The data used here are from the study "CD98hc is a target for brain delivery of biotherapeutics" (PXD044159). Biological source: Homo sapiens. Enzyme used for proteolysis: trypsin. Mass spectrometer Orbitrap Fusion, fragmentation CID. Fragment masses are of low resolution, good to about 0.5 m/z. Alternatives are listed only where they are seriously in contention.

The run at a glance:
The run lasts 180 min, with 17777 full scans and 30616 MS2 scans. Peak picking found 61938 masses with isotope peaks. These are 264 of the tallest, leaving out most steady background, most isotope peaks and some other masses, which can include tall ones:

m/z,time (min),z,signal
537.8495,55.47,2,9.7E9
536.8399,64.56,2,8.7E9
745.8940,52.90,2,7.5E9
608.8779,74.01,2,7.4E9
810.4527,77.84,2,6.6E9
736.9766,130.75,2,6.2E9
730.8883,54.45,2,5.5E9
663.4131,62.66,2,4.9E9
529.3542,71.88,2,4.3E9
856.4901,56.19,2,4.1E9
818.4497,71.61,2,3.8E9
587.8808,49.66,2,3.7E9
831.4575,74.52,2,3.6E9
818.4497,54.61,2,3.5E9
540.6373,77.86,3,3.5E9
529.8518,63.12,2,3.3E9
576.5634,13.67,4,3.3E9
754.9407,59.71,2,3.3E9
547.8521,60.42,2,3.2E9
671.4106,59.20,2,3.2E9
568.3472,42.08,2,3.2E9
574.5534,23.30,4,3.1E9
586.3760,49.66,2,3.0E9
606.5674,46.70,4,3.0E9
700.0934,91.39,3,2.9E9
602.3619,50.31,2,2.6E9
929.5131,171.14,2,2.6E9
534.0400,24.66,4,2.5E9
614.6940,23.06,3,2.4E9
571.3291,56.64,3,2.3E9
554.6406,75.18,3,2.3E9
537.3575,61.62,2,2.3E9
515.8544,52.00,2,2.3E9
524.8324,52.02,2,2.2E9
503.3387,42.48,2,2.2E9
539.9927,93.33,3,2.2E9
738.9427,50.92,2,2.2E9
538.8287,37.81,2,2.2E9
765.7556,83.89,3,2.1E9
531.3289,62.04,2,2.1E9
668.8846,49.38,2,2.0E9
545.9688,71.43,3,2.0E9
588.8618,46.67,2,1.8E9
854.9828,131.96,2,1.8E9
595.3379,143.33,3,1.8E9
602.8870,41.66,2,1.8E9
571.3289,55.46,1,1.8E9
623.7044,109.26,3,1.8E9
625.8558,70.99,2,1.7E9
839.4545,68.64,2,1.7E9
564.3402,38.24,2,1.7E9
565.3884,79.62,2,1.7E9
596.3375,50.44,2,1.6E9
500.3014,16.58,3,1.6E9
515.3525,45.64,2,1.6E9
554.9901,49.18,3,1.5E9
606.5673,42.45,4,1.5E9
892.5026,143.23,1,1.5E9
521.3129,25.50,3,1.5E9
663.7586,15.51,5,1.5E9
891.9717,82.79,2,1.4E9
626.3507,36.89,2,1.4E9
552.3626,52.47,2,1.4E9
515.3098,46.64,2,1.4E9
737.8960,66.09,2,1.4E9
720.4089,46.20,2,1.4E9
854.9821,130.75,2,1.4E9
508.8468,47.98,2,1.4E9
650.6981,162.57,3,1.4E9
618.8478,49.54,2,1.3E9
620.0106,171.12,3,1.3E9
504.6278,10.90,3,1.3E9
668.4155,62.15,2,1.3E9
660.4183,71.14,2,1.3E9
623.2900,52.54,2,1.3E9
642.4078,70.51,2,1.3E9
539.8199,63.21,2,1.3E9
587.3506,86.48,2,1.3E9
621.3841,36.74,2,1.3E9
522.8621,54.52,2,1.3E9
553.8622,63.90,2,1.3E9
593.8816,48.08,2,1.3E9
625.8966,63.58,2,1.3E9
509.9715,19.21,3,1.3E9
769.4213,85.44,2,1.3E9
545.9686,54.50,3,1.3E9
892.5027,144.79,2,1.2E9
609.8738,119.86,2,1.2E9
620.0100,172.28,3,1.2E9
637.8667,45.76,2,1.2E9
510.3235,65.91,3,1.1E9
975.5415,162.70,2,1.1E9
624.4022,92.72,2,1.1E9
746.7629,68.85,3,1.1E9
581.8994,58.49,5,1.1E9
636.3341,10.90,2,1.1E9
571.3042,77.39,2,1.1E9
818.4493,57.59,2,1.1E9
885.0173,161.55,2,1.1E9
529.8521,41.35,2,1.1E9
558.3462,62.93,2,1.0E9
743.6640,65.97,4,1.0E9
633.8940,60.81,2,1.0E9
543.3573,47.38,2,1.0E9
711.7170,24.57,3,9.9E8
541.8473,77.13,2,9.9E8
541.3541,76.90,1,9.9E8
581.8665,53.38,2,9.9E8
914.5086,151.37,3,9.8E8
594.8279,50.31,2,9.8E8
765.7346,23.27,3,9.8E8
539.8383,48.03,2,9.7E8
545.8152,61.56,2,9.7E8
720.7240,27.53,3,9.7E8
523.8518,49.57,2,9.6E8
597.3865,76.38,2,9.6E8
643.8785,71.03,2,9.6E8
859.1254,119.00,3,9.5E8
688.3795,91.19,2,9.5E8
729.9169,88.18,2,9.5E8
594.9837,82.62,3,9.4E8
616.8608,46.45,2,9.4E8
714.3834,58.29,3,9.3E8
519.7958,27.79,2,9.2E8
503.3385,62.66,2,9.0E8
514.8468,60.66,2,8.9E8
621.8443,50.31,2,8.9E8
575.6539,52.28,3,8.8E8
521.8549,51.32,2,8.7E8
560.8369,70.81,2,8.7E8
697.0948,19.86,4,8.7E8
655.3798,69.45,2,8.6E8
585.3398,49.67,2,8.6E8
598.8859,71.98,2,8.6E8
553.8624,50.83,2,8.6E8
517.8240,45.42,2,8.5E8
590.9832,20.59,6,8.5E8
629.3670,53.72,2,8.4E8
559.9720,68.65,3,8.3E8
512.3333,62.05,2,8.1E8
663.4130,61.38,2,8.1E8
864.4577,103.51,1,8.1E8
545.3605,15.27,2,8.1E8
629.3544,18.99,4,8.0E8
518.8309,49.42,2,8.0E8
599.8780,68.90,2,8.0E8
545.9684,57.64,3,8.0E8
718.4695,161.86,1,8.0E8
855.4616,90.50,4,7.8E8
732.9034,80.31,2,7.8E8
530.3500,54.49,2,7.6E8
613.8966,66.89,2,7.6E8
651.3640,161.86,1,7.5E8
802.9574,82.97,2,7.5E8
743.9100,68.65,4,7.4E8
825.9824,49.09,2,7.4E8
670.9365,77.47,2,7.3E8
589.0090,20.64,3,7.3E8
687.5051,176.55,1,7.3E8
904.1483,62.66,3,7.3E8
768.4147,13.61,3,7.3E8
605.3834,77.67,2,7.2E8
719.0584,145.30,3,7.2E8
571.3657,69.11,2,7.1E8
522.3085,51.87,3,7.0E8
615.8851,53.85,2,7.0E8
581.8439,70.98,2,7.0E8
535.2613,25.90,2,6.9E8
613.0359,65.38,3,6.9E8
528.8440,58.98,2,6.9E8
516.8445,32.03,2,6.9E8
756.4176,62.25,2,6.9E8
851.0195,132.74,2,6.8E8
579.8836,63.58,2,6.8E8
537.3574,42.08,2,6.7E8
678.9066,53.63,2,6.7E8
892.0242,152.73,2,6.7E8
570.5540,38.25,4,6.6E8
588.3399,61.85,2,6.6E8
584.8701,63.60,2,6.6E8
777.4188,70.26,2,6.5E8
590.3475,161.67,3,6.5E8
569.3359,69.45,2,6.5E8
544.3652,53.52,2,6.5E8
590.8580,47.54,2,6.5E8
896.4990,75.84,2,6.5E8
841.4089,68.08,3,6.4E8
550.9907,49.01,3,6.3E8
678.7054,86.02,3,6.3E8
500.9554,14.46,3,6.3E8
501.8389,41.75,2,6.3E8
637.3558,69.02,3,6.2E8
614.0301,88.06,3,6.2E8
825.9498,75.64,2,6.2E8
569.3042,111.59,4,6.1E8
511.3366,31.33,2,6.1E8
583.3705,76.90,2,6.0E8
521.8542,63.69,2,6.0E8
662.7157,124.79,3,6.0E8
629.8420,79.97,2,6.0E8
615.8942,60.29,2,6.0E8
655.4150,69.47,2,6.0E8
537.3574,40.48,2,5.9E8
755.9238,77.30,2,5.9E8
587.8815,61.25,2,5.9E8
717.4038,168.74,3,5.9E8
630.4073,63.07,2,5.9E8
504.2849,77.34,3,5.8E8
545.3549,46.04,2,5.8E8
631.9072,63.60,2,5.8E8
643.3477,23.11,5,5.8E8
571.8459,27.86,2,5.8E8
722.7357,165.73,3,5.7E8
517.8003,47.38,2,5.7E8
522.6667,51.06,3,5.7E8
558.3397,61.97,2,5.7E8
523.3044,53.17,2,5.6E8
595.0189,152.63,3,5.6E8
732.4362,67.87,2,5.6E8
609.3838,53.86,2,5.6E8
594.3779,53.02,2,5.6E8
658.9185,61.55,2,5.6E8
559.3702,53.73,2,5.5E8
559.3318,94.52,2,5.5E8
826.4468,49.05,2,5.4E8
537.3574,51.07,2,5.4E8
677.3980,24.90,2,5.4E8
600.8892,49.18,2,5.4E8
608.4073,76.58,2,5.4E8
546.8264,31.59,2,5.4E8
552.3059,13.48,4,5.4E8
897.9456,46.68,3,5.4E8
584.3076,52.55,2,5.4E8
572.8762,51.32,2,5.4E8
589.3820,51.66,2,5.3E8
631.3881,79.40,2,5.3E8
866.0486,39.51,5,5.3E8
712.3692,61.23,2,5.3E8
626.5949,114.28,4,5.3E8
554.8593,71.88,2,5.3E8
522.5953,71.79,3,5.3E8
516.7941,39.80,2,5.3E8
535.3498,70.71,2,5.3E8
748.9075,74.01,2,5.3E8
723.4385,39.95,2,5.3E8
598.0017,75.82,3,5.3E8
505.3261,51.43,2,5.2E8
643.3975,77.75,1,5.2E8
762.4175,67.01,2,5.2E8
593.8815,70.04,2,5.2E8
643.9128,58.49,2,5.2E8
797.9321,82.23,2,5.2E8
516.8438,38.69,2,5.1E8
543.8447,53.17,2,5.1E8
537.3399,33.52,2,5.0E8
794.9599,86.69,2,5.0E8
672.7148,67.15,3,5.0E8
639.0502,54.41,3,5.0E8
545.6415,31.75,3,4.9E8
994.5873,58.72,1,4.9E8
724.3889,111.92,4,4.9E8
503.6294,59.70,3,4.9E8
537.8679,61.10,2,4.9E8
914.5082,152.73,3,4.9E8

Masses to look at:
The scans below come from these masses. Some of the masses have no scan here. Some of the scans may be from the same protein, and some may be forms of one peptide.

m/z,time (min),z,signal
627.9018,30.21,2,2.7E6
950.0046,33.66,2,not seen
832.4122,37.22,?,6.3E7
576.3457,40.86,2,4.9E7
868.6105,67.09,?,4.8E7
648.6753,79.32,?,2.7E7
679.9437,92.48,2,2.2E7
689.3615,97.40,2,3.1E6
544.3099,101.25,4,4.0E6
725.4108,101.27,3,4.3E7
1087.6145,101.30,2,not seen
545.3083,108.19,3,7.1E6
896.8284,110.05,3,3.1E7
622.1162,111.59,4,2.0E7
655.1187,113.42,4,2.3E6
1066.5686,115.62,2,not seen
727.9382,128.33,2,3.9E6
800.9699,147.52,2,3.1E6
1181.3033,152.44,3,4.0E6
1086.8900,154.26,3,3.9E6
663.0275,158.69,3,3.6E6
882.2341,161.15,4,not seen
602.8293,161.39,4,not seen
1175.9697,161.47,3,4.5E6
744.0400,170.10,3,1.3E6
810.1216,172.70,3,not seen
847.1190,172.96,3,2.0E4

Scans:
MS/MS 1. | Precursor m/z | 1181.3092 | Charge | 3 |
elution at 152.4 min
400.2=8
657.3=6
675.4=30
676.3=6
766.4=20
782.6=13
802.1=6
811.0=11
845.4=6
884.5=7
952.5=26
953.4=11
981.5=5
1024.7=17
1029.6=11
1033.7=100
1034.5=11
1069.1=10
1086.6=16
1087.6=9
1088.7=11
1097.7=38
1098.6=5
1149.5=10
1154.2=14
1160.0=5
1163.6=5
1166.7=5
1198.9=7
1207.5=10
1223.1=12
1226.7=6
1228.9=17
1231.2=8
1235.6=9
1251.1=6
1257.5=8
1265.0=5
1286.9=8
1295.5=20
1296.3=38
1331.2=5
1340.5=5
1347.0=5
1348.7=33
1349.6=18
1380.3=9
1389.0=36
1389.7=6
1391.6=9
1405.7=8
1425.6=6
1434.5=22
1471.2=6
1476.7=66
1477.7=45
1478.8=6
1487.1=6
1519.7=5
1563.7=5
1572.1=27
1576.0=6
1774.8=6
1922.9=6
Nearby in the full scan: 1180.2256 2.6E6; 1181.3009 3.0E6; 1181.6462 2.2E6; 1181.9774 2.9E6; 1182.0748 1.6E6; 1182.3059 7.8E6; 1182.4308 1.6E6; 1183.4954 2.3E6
Suggested sequence: (+229.16)-GIP(+15.99)GPVGEP(+15.99)GLLGAP(+15.99)GQM(+15.99)GPP(+15.99)GPLGP(+15.99)SGLP(+15.99)GLK(+229.16)
Certainty: 30%
Could also be: none
From: Collagen alpha-3(V) chain (COL5A3, P25940), if the peptide is right
Explained peaks: y8 (1029.6) | y9 (1086.6) | y14++ (782.6) | y15++ (811.0) | y16++ (884.5) | y19++ (1033.7) | y20++ (1069.1) | y21++ (1097.7) | y22++ (1154.2) | y25++ (1295.5) | y27++ (1389.0) | y31++ (1572.1) | b2 (400.2) | b6 (766.4) | b8 (952.5) | b11 (1235.6) | b12 (1348.7) | b12++ (675.4) | b13 (1405.7) | b14 (1476.7) | b17 (1774.8) | b24++ (1228.9) | y19-H2O++ (1024.7) | y21-H2O++ (1088.7) | b8 13C (953.4) | y9 13C (1087.6) | b12 13C (1349.6) | b14 13C (1477.7)

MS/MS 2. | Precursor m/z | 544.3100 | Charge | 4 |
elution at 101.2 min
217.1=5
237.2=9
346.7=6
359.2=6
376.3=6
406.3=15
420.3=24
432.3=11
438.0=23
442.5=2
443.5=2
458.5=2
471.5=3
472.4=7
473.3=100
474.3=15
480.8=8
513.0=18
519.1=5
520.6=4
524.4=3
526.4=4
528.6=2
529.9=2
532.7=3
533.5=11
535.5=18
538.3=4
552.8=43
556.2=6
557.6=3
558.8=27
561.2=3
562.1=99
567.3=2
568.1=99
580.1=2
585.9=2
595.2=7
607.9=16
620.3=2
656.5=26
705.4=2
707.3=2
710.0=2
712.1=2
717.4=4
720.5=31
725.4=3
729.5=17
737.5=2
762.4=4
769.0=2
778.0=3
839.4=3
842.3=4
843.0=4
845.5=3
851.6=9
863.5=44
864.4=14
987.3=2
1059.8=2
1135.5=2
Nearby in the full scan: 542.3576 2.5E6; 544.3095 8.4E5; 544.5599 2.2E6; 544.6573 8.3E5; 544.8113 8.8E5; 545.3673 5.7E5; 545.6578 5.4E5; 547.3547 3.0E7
Suggested sequence: LHIIEVGTPPTGNQPFPK(+229.16)
Certainty: 99%
Could also be: none
From: Clathrin heavy chain 1 (CLTC, Q00610)
Explained peaks: y1 (376.3) | y2 (473.3) | y2++ (237.2) | y3 (620.3) | y4 (717.4) | y9++ (607.9) | b6 (705.4) | b7 (762.4) | b8 (863.5) | b8++ (432.3) | b9++ (480.8) | b11++ (580.1) | b14++ (729.5) | b15++ (778.0) | b16++ (851.6) | b14-H2O++ (720.5) | y10++ or b13-H2O++ (656.5) | y2 13C (474.3) | b8 13C (864.4)

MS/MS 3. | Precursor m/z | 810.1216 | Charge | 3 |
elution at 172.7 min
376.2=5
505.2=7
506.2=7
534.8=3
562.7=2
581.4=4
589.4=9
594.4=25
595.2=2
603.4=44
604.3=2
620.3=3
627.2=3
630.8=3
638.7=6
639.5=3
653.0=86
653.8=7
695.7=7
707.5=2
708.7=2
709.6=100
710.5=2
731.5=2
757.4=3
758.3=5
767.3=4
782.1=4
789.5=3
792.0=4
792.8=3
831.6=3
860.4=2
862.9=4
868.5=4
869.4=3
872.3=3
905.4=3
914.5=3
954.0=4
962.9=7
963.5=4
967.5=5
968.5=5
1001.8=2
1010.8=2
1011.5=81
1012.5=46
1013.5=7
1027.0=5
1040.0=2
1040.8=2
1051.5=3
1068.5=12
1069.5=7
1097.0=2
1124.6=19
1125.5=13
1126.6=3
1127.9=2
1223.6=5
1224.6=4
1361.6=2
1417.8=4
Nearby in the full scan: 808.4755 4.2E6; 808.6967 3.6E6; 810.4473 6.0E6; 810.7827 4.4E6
Suggested sequence: (+229.16)-YAYIQVTHVIPFFDEK(+229.16)
Certainty: 90%
Could also be: none
From: Dedicator of cytokinesis protein 9 (DOCK9, Q9BZ29)
Explained peaks: y1 (376.2) | y2 (505.2) | y3 (620.3) | y4 (767.3) | y5 (914.5) | y6 (1011.5) | y6++ (506.2) | y7 (1124.6) | y8 (1223.6) | y10++ (731.5) | b3 (627.2) | b5 (868.5) | b6 (967.5) | b7 (1068.5) | b8++ (603.4) | b9++ (653.0) | b10 (1417.8) | b10++ (709.6) | b12++ (831.6) | b15++ (1027.0) | b8-H2O++ (594.4) | y6 13C (1012.5) | b7 13C (1069.5) | y7 13C (1125.5) | y8 13C (1224.6)

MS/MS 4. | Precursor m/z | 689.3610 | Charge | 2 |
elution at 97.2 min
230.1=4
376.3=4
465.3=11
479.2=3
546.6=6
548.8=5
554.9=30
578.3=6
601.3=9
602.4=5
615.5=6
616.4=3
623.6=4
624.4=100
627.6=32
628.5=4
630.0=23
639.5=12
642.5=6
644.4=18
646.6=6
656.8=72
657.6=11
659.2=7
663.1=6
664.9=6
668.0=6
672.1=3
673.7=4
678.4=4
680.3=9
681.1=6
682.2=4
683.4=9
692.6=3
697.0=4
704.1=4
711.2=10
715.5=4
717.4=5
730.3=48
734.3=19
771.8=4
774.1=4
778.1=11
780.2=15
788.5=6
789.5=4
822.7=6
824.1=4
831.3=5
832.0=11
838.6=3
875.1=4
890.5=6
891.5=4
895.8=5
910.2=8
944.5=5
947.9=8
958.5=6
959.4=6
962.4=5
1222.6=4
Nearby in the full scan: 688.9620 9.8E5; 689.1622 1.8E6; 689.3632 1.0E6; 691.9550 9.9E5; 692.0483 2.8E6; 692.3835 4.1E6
Suggested sequence: (+229.16)-WLDAC(+57.02)LAGSR
Certainty: 90%
Could also be: none
From: Adhesion G protein-coupled receptor B1 (ADGRB1, O14514)
Explained peaks: y7 (734.3) | y9 (962.4) | b3 (644.4) | b4 (715.5) | y9-H2O (944.5) | p-H2O++ (680.3)

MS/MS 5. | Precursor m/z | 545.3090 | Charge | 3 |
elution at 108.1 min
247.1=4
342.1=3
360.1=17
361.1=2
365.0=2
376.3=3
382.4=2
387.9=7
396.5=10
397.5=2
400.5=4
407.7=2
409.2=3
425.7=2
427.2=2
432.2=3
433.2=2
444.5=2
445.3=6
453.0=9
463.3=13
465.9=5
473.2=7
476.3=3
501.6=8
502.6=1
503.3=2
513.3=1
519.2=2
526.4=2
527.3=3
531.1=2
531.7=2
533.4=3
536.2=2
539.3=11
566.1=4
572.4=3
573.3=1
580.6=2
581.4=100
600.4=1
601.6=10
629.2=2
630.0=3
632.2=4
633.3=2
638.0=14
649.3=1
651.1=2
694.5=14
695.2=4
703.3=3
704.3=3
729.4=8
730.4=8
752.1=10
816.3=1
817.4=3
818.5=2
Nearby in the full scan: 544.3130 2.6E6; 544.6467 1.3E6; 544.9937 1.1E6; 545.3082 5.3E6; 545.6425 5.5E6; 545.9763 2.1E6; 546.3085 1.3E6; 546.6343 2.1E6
Suggested sequence: (+229.16)-RSLSGSSPC(+57.02)PK(+229.16)
Certainty: 95%
Could also be: none
From: Serine/arginine repetitive matrix protein 2 (SRRM2, Q9UQ35)
Explained peaks: y1 (376.3) | a2 (445.3) | y6++ or b7++ (453.0) | y9++ or b9++ (581.4) | p-H2O+++ (539.3)

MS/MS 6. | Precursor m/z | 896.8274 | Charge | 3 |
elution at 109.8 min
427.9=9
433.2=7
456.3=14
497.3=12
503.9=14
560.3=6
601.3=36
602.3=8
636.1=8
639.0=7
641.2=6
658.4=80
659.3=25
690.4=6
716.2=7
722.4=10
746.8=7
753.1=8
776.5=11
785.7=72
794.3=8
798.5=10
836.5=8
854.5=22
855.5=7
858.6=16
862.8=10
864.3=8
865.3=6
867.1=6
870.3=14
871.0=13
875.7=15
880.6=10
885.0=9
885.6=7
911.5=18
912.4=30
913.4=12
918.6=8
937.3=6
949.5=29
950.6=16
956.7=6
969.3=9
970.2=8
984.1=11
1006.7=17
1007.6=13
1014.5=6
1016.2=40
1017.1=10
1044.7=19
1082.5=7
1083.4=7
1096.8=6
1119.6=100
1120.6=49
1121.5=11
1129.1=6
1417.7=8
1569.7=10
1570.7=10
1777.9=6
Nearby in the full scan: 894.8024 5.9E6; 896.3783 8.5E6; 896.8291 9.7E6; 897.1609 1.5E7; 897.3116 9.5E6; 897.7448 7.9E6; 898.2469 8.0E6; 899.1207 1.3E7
Suggested sequence: (+229.16)-GPLGPAGGIGLP(+15.99)GQSGSEGPVGPAGK(+229.16)
Certainty: 70%
Could also be: none
From: Collagen alpha-3(V) chain (COL5A3, P25940), if the peptide is right
Explained peaks: y2 (433.2) | y4 (601.3) | y5 (658.4) | y7 (854.5) | y7++ (427.9) | y8 (911.5) | y8++ (456.3) | y15 (1569.7) | y15++ (785.7) | y17++ (870.3) | y20++ (984.1) | y23++ (1096.8) | b3 (497.3) | b6 (722.4) | b9 (949.5) | b10++ (503.9) | b11 (1119.6) | b11++ (560.3) | b14 (1417.7) | b15++ (753.1) | b18 (1777.9) | b21++ (1016.2) | b22++ (1044.7) | y15-H2O++ (776.5) | b18-H2O++ (880.6) | y4 13C (602.3) | y5 13C (659.3) | y7 13C (855.5) | b9 13C (950.6) | b11 13C (1120.6) | y15 13C (1570.7)

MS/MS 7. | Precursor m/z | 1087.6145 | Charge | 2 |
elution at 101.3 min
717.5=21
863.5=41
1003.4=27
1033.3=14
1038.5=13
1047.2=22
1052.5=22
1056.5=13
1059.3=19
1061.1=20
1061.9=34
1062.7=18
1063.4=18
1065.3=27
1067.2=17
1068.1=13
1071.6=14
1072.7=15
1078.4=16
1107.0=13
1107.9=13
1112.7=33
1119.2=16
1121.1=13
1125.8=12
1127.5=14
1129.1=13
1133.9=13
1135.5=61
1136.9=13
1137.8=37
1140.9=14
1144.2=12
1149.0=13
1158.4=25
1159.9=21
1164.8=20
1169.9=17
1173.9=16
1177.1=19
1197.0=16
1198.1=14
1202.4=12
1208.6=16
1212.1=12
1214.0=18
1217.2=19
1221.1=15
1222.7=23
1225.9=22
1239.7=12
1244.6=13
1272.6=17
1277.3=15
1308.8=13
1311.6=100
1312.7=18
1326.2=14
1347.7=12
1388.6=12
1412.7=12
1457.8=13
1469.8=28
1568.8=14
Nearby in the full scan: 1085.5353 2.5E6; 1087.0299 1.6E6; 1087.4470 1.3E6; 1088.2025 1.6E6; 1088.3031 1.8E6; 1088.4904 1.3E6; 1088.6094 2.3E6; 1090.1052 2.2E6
Suggested sequence: LHIIEVGTPPTGNQPFPK(+229.16)
Certainty: 70%
Could also be: none
From: Clathrin heavy chain 1 (CLTC, Q00610), if the peptide is right
Explained peaks: y4 (717.5) | y10 (1311.6) | y11 (1412.7) | y12 (1469.8) | y13 (1568.8) | b8 (863.5) | b14 (1457.8) | y10 13C (1312.7)

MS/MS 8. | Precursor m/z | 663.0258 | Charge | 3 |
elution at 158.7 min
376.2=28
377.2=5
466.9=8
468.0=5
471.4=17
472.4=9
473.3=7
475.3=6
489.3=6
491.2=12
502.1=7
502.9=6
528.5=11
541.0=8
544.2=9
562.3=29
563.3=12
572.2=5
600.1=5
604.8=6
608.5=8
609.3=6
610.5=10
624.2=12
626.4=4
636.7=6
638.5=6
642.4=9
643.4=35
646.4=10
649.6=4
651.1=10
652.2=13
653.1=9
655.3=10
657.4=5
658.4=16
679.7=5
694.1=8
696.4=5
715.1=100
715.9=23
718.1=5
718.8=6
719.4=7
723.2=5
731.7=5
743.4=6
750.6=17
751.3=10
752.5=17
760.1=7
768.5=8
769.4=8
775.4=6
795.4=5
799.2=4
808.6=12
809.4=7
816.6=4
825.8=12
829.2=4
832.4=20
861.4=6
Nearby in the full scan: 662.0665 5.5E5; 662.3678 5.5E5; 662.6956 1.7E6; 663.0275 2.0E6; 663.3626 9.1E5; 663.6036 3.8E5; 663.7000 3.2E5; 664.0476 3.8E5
Suggested sequence: no peptide assigned

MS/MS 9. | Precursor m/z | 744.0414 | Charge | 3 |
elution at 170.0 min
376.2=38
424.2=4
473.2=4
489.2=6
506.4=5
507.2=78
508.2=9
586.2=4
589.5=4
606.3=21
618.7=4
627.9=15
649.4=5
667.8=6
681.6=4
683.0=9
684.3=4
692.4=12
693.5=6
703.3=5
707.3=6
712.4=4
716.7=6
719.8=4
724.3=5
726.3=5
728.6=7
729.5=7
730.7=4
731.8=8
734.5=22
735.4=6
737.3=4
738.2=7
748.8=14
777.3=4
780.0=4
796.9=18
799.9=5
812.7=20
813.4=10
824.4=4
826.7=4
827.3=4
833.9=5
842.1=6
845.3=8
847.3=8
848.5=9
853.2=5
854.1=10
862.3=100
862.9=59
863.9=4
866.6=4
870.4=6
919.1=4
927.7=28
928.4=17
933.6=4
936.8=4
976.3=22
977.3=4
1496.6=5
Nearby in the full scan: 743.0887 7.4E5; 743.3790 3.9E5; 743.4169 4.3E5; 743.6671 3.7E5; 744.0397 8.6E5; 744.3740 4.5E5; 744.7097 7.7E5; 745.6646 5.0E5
Suggested sequence: HNIM(+15.99)DFAMPYFIQVMK(+229.16)
Certainty: 95%
Could also be: none
From: Clathrin heavy chain 1 (CLTC, Q00610)
Explained peaks: y1 (376.2) | y2 (507.2) | y3 (606.3) | y4 (734.5) | y5 (847.3) | y5++ (424.2) | y8++ (627.9) | y13++ (933.6) | b7 (845.3) | b8 (976.3) | b11++ (692.4) | b12 (1496.6) | b12++ (748.8) | b13++ (812.7) | b14++ (862.3) | b15++ (927.7) | b7-H2O (827.3) | y2 13C (508.2) | y4 13C (735.4) | b8 13C (977.3)

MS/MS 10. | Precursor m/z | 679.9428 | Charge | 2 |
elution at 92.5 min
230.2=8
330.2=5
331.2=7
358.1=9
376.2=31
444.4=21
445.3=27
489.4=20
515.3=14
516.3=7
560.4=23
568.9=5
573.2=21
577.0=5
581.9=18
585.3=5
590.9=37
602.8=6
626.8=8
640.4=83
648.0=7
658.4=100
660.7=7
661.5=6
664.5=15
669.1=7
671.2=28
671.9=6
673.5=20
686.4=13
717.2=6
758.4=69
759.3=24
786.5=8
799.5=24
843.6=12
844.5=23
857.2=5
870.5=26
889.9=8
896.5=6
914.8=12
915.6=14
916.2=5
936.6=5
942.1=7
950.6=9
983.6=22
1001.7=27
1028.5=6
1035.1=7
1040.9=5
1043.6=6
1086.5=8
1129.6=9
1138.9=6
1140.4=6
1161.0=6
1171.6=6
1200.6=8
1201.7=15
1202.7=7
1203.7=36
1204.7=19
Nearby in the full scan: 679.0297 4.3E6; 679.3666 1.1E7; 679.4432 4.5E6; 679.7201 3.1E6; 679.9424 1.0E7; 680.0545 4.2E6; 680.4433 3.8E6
Suggested sequence: (+229.16)-QSQLLALK(+229.16)
Certainty: 99%
Could also be: none
From: CDK5 regulatory subunit-associated protein 3 (CDK5RAP3, Q96JB5)
Explained peaks: y1 (376.2) | y2 (489.4) | y3 (560.4) | y4 (673.5) | y5 (786.5) | y6 (914.8) | y7 (1001.7) | b1 (358.1) | b2 (445.3) | b3 (573.2) | b4 (686.4) | b5 (799.5) | b6 (870.5) | b7 (983.6) | a1 (330.2) | a4 (658.4) | p-H2O++ (671.2)

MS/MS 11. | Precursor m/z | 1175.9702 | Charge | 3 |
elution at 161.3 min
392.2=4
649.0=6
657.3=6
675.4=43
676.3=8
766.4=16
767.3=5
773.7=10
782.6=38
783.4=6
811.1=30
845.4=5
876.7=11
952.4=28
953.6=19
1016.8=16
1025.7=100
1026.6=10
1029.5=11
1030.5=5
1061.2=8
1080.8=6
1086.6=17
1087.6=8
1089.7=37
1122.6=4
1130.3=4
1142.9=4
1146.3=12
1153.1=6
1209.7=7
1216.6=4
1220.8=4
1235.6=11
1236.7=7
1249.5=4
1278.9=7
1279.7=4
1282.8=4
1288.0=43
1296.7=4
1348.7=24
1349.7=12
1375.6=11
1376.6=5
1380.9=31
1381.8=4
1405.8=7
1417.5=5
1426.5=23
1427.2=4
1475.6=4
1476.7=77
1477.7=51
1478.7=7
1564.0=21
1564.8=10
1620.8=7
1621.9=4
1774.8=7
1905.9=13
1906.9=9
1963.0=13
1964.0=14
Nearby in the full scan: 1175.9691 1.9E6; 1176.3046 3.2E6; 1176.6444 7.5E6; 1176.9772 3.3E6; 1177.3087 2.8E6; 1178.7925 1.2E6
Suggested sequence: (+229.16)-GIP(+15.99)GPVGEP(+15.99)GLLGAP(+15.99)GQMGPP(+15.99)GPLGP(+15.99)SGLP(+15.99)GLK(+229.16)
Certainty: 35%
Could also be: none
From: Collagen alpha-3(V) chain (COL5A3, P25940), if the peptide is right
Explained peaks: y8 (1029.5) | y9 (1086.6) | y11 (1296.7) | y11++ (649.0) | y14++ (782.6) | y15++ (811.1) | y16++ (876.7) | y19++ (1025.7) | y20++ (1061.2) | y21++ (1089.7) | y22++ (1146.3) | y25++ (1288.0) | y27++ (1380.9) | b6 (766.4) | b8 (952.4) | b10 (1122.6) | b11 (1235.6) | b12 (1348.7) | b12++ (675.4) | b13 (1405.8) | b14 (1476.7) | b17 (1774.8) | b18 (1905.9) | b19 (1963.0) | b24++ (1220.8) | y31++ or y14 (1564.0) | b6 13C (767.3) | y9 13C (1087.6) | b11 13C (1236.7) | b12 13C (1349.7) | b14 13C (1477.7) | b18 13C (1906.9) | b19 13C (1964.0)

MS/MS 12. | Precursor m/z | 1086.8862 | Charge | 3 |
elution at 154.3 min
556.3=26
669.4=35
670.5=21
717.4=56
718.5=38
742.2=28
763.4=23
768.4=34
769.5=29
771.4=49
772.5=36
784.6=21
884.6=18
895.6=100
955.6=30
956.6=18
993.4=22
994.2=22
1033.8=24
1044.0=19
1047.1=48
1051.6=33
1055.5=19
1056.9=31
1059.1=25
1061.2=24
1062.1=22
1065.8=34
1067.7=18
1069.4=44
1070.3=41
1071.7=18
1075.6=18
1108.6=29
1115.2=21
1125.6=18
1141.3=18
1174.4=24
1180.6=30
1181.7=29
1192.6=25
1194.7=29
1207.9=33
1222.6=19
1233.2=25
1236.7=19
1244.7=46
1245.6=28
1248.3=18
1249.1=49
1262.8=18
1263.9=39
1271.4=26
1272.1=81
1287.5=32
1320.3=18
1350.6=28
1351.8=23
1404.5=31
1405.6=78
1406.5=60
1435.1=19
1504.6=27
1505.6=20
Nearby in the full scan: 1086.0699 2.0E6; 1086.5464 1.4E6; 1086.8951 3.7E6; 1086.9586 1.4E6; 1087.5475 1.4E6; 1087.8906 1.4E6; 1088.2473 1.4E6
Suggested sequence: unassigned

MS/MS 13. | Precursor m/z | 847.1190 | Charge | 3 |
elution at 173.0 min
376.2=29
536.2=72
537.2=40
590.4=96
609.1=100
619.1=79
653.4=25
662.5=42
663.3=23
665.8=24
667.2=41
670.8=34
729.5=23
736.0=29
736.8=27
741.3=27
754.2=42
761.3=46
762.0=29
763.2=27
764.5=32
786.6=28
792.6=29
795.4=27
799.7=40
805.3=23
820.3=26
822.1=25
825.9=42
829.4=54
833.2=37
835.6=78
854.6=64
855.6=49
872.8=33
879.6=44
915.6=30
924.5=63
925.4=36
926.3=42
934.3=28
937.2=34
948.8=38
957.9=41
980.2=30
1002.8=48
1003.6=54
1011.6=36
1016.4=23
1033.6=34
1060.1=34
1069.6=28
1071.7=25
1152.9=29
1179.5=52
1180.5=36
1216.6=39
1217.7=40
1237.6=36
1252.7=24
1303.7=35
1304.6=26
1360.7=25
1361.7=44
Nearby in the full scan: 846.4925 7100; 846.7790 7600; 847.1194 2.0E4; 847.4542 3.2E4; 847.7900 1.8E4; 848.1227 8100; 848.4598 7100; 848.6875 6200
Suggested sequence: (+229.16)-LGDLLISQFSGPSAEQMC(+57.02)K(+229.16)
Certainty: 99%
Could also be: none
From: Rho guanine nucleotide exchange factor 2 (ARHGEF2, Q92974)
Explained peaks: y1 (376.2) | y2 (536.2) | y3 (667.2) | y4 (795.4) | y5 (924.5) | y8 (1179.5) | y8++ (590.4) | y9++ (619.1) | y10++ (662.5) | y11++ (736.0) | y12++ (799.7) | b5 (741.3) | b6 (854.6) | b8 (1069.6) | b9 (1216.6) | b9++ (609.1) | b10 (1303.7) | b11 (1360.7) | b12++ (729.5) | b15++ (872.8) | b16++ (937.2) | b17++ (1002.8) | y10-H2O++ (653.4) | y5 13C (925.4) | y8 13C (1180.5) | b10 13C (1304.6)

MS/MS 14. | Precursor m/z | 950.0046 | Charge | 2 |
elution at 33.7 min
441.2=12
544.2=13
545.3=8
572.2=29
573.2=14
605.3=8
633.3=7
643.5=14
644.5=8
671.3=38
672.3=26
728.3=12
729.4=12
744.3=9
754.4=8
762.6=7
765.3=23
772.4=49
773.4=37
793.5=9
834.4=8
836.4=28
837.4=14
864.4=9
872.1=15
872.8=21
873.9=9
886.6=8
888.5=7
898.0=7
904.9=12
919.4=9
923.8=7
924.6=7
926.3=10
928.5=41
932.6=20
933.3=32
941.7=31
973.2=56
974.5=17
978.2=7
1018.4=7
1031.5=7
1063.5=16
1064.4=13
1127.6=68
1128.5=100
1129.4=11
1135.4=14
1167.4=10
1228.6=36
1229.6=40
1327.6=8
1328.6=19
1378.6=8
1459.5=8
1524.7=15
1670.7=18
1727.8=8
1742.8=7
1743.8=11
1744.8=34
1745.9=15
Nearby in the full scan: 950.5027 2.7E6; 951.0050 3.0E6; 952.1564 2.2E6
Suggested sequence: (+229.16)-PNMVTPGHAC(+57.02)TQK(+229.16)
Certainty: 99%
Could also be: none
From: Fructose-bisphosphate aldolase A (ALDOA, P04075)
Explained peaks: y3 (605.3) | y4 (765.3) | y5 (836.4) | y8 (1127.6) | y9 (1228.6) | y10 (1327.6) | b2 (441.2) | b3 (572.2) | b4 (671.3) | b5 (772.4) | b8 (1063.5) | b12++ (762.6) | b5-H2O (754.4) | b11-NH3 (1378.6) | a3 (544.2) | a5 (744.3) | b3 13C (573.2) | y5 13C (837.4) | b8 13C (1064.4)

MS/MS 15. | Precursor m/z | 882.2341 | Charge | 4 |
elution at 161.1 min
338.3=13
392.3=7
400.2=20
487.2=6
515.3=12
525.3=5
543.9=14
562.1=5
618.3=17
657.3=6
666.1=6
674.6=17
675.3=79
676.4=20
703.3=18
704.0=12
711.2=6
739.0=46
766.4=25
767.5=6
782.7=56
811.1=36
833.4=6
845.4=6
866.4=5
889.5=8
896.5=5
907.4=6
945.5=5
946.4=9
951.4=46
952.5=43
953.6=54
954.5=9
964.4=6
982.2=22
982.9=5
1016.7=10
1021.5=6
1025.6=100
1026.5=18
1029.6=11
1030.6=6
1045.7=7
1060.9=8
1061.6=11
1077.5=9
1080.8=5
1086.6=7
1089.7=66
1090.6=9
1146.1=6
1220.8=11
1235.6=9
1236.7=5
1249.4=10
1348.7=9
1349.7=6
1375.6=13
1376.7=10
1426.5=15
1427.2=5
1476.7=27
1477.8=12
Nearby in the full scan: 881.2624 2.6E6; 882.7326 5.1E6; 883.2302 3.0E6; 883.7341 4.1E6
Suggested sequence: (+229.16)-GIP(+15.99)GPVGEP(+15.99)GLLGAP(+15.99)GQMGPP(+15.99)GPLGP(+15.99)SGLP(+15.99)GLK(+229.16)
Certainty: 35%
Could also be: none
From: Collagen alpha-3(V) chain (COL5A3, P25940), if the peptide is right
Explained peaks: y8 (1029.6) | y8++ (515.3) | y9 (1086.6) | y9++ (543.9) | y14++ (782.7) | y15++ (811.1) | y19++ (1025.6) | y20++ (1060.9) | y21++ (1089.7) | y22++ (1146.1) | b2 (400.2) | b6 (766.4) | b11 (1235.6) | b11++ (618.3) | b12 (1348.7) | b13++ (703.3) | b14 (1476.7) | b14++ (739.0) | b18++ (953.6) | b19++ (982.2) | b24++ (1220.8) | b25++ (1249.4) | y19-H2O++ (1016.7) | b20-H2O++ (1021.5) | b6 13C (767.5) | b11 13C (1236.7) | b12 13C (1349.7) | b14 13C (1477.8)

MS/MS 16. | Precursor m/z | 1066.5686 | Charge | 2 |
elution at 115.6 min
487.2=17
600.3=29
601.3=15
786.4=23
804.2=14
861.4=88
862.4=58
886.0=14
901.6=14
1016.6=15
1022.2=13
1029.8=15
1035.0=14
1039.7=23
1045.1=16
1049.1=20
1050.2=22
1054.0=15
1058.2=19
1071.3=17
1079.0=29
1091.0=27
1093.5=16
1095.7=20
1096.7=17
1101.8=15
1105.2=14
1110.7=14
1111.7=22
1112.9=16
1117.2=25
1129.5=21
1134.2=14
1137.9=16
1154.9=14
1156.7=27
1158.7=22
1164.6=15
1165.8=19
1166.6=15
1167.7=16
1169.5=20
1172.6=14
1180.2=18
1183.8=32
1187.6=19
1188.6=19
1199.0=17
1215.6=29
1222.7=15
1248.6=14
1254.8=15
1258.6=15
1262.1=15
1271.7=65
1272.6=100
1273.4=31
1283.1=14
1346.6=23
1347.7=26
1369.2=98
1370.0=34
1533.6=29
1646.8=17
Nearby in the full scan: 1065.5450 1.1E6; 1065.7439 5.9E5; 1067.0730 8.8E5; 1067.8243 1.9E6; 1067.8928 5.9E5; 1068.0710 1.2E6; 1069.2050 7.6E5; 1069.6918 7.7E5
Suggested sequence: (+229.16)-GSLLWNQQDGTLSLSQR
Certainty: 90%
Could also be: none
From: ER membrane protein complex subunit 10 (EMC10, Q5UCC4)
Explained peaks: y8 (861.4) | y12 (1346.6) | b3 (487.2) | b4 (600.3) | b8 (1156.7) | b9 (1271.7) | b5 or y7-H2O (786.4) | b4 13C (601.3) | y8 13C (862.4)

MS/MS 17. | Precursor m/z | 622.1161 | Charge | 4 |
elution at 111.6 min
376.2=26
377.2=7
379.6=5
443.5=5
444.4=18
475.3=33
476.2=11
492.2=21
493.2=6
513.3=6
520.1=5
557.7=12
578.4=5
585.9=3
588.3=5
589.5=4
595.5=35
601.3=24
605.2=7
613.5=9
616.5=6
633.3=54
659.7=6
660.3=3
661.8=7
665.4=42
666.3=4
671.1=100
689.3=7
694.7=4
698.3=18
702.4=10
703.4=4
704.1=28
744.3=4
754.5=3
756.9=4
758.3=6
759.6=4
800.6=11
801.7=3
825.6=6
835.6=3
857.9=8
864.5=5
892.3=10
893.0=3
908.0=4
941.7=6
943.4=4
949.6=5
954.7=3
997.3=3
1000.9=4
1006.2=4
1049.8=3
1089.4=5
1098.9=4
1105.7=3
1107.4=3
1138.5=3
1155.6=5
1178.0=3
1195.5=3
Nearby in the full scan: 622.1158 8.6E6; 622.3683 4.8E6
Suggested sequence: not identified

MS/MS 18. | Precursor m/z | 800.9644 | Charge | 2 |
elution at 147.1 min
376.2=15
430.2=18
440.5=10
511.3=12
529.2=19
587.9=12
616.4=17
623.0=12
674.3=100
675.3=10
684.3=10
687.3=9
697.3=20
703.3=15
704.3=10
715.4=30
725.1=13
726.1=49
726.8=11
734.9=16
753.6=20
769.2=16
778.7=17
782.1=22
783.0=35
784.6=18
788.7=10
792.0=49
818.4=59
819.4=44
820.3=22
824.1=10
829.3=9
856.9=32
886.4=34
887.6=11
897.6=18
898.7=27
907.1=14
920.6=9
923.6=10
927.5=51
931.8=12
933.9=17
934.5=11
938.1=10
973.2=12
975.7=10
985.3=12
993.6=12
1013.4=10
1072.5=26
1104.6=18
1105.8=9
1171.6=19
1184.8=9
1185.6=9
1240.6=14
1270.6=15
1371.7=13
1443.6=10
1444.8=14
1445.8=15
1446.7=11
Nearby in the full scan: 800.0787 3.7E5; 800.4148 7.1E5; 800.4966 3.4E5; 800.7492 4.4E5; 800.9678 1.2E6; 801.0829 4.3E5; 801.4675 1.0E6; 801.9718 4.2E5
Suggested sequence: (+229.16)-TVVSVPDSLLWR
Certainty: 99%
Could also be: none
From: BTB/POZ domain-containing protein KCTD12 (KCTD12, Q96CX2)
Explained peaks: y5 (674.3) | y7 (886.4) | y9 (1072.5) | y10 (1171.6) | y11 (1270.6) | b2 (430.2) | b3 (529.2) | b4 (616.4) | b5 (715.4) | b7 (927.5) | b10 (1240.6) | b3-H2O (511.3) | p-H2O++ (792.0) | y5 13C (675.3) | y7 13C (887.6)

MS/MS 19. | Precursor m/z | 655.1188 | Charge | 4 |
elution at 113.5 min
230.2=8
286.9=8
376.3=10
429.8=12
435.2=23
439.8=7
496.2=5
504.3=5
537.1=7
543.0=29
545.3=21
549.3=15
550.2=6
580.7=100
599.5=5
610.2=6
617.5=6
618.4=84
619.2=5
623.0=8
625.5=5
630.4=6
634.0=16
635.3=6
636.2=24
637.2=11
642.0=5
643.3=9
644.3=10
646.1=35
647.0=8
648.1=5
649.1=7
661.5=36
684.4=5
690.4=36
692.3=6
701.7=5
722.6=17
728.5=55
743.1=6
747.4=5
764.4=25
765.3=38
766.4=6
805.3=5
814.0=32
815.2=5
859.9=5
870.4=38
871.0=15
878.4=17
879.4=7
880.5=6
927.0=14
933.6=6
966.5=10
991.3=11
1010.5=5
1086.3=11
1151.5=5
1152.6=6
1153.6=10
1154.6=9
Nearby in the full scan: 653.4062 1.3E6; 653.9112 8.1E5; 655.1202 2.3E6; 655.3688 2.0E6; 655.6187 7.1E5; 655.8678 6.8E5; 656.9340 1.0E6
Suggested sequence: (+229.16)-RK(+229.16)DPELWGSVLLESNPYR
Certainty: 98%
Could also be: none
From: Clathrin heavy chain 1 (CLTC, Q00610)
Explained peaks: y3 (435.2) | y4 (549.3) | y5 (636.2) | y6 (765.3) | y7 (878.4) | y7++ (439.8) | y8++ (496.2) | b3++ (429.8) | b6++ (599.5) | b7++ (692.3) | b9++ (764.4) | b10++ (814.0) | b11++ (870.4) | b12++ (927.0) | b13+++ (661.5) | b14+++ (690.4) | b15+++ (728.5) | y6-H2O (747.4) | b5++ or b10+++ (543.0) | y8 or b13++ (991.3) | y4 13C (550.2) | y5 13C (637.2) | y6 13C (766.4) | y7 13C (879.4)

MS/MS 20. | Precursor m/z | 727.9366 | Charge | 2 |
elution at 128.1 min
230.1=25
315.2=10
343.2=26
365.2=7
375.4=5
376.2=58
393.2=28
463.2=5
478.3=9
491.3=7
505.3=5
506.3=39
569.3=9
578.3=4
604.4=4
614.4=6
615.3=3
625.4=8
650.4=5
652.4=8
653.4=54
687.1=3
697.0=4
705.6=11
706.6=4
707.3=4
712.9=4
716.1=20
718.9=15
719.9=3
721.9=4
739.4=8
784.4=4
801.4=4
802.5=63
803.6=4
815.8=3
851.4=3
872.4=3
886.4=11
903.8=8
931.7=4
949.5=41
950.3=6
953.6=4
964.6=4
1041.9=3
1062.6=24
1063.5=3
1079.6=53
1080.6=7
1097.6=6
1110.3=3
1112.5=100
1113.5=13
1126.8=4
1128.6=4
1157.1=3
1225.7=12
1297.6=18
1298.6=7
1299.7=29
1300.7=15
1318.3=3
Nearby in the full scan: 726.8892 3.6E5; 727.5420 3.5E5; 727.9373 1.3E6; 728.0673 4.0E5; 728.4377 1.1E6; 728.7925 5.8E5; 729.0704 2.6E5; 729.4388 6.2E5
Suggested sequence: (+229.16)-YIFPTLDK(+229.16)
Certainty: 99%
Could also be: none
From: Rho guanine nucleotide exchange factor 2 (ARHGEF2, Q92974)
Explained peaks: y1 (376.2) | y2 (491.3) | y3 (604.4) | y5 (802.5) | y6 (949.5) | y7 (1062.6) | b1 (393.2) | b2 (506.3) | b3 (653.4) | b5 (851.4) | b6 (964.6) | b7 (1079.6) | y5-H2O (784.4) | a1 (365.2) | a2 (478.3) | a3 (625.4) | p-H2O++ (718.9) | y5 13C (803.6) | y6 13C (950.3) | y7 13C (1063.5) | b7 13C (1080.6)

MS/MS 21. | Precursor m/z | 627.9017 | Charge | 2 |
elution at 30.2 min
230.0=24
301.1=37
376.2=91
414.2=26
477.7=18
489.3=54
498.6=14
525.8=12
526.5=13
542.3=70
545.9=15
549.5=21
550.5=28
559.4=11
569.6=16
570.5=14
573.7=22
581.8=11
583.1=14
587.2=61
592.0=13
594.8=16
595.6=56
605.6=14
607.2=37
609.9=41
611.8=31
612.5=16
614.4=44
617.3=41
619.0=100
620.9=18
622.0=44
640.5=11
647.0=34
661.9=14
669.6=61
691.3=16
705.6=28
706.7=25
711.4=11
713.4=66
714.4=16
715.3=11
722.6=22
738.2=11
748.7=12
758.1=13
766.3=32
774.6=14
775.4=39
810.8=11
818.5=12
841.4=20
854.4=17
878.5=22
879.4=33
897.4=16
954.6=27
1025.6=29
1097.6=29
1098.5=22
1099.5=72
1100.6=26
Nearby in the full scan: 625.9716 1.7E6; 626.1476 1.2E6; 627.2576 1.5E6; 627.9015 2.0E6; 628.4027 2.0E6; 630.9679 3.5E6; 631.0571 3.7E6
Suggested sequence: (+229.16)-ALQSHLK(+229.16)
Certainty: 90%
Could also be: none
From: CLIP-associating protein 1 (CLASP1, Q7Z460)
Explained peaks: y1 (376.2) | y2 (489.3) | y4 (713.4) | y5 (841.4) | y6 (954.6) | y6++ (477.7) | b1 (301.1) | b2 (414.2) | b3 (542.3) | b5 (766.3) | b6 (879.4) | p-H2O++ (619.0) | y4 13C (714.4)

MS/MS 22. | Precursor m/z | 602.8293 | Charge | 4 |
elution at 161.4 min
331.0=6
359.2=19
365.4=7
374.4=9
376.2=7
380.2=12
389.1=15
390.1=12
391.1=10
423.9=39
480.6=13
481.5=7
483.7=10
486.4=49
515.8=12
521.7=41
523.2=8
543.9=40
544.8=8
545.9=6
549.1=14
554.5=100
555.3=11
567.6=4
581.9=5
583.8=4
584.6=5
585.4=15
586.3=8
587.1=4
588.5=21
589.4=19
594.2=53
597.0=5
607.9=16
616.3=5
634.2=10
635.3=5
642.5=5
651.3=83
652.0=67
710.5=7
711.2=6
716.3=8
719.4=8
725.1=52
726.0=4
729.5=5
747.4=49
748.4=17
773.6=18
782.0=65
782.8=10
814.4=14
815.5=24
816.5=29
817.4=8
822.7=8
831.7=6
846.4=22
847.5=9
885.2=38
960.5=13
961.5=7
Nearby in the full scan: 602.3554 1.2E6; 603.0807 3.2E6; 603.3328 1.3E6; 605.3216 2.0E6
Suggested sequence: (+229.16)-FLGSIVNFSQDPDVHFK(+229.16)
Certainty: 99%
Could also be: none
From: Clathrin heavy chain 1 (CLTC, Q00610)
Explained peaks: y1 (376.2) | y2 (523.2) | y4++ (380.2) | y6++ (486.4) | y7++ (543.9) | y8++ (607.9) | y9++ (651.3) | y10++ (725.1) | y10+++ (483.7) | y11++ (782.0) | y11+++ (521.7) | y12++ (831.7) | b4 (634.2) | b5 (747.4) | b6 (846.4) | b7 (960.5) | b8++ (554.5) | y1-NH3 (359.2) | b4-H2O (616.3) | b5-H2O (729.5) | b11-H2O++ (710.5) | b13-H2O++ (816.5) | b11++ or a5 (719.4) | b4 13C (635.3) | b5 13C (748.4) | b6 13C (847.5) | b7 13C (961.5)

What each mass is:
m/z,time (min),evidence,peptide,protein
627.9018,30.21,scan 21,(+229.16)-ALQSHLK(+229.16),CLASP1
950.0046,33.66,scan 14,(+229.16)-PNMVTPGHAC(+57.02)TQK(+229.16),ALDOA
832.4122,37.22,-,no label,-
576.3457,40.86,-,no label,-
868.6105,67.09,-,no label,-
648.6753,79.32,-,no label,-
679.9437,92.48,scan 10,(+229.16)-QSQLLALK(+229.16),CDK5RAP3
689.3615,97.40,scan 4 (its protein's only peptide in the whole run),(+229.16)-WLDAC(+57.02)LAGSR,ADGRB1 (rests on one peptide)
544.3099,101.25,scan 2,LHIIEVGTPPTGNQPFPK(+229.16),CLTC
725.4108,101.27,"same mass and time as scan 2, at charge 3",LHIIEVGTPPTGNQPFPK(+229.16),CLTC
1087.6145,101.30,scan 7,LHIIEVGTPPTGNQPFPK(+229.16) (uncertain),"CLTC, if the peptide is right"
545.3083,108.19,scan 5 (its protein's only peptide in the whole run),(+229.16)-RSLSGSSPC(+57.02)PK(+229.16),SRRM2 (rests on one peptide)
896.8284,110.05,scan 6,(+229.16)-GPLGPAGGIGLP(+15.99)GQSGSEGPVGPAGK(+229.16) (uncertain),"COL5A3, if the peptide is right"
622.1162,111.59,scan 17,no label,-
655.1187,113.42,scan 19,(+229.16)-RK(+229.16)DPELWGSVLLESNPYR,CLTC
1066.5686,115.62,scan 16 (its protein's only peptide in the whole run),(+229.16)-GSLLWNQQDGTLSLSQR,EMC10 (rests on one peptide)
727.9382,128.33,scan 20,(+229.16)-YIFPTLDK(+229.16),ARHGEF2
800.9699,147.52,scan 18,(+229.16)-TVVSVPDSLLWR,KCTD12
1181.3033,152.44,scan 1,(+229.16)-GIP(+15.99)GPVGEP(+15.99)GLLGAP(+15.99)GQM(+15.99)GPP(+15.99)GPLGP(+15.99)SGLP(+15.99)GLK(+229.16) (only a guess),"COL5A3, if the peptide is right"
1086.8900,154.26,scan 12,no label,-
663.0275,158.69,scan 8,no label,-
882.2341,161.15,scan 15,(+229.16)-GIP(+15.99)GPVGEP(+15.99)GLLGAP(+15.99)GQMGPP(+15.99)GPLGP(+15.99)SGLP(+15.99)GLK(+229.16) (only a guess),"COL5A3, if the peptide is right"
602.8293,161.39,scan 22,(+229.16)-FLGSIVNFSQDPDVHFK(+229.16),CLTC
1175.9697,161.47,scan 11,(+229.16)-GIP(+15.99)GPVGEP(+15.99)GLLGAP(+15.99)GQMGPP(+15.99)GPLGP(+15.99)SGLP(+15.99)GLK(+229.16) (only a guess),"COL5A3, if the peptide is right"
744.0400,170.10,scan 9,HNIM(+15.99)DFAMPYFIQVMK(+229.16),CLTC
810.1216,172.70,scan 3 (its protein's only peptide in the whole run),(+229.16)-YAYIQVTHVIPFFDEK(+229.16),DOCK9 (rests on one peptide)
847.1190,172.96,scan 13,(+229.16)-LGDLLISQFSGPSAEQMC(+57.02)K(+229.16),ARHGEF2

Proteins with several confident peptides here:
- Scans 2, 9, 19 and 22: 4 peptides of Clathrin heavy chain 1 (CLTC, Q00610). These scans cover residues 228-245, 714-730, 950-967 and 1589-1604 of its 1675 residues. Scan 7 may belong here too.
- Scans 13 and 20: 2 peptides of Rho guanine nucleotide exchange factor 2 (ARHGEF2, Q92974). These scans cover residues 318-336 and 510-517 of its 986 residues.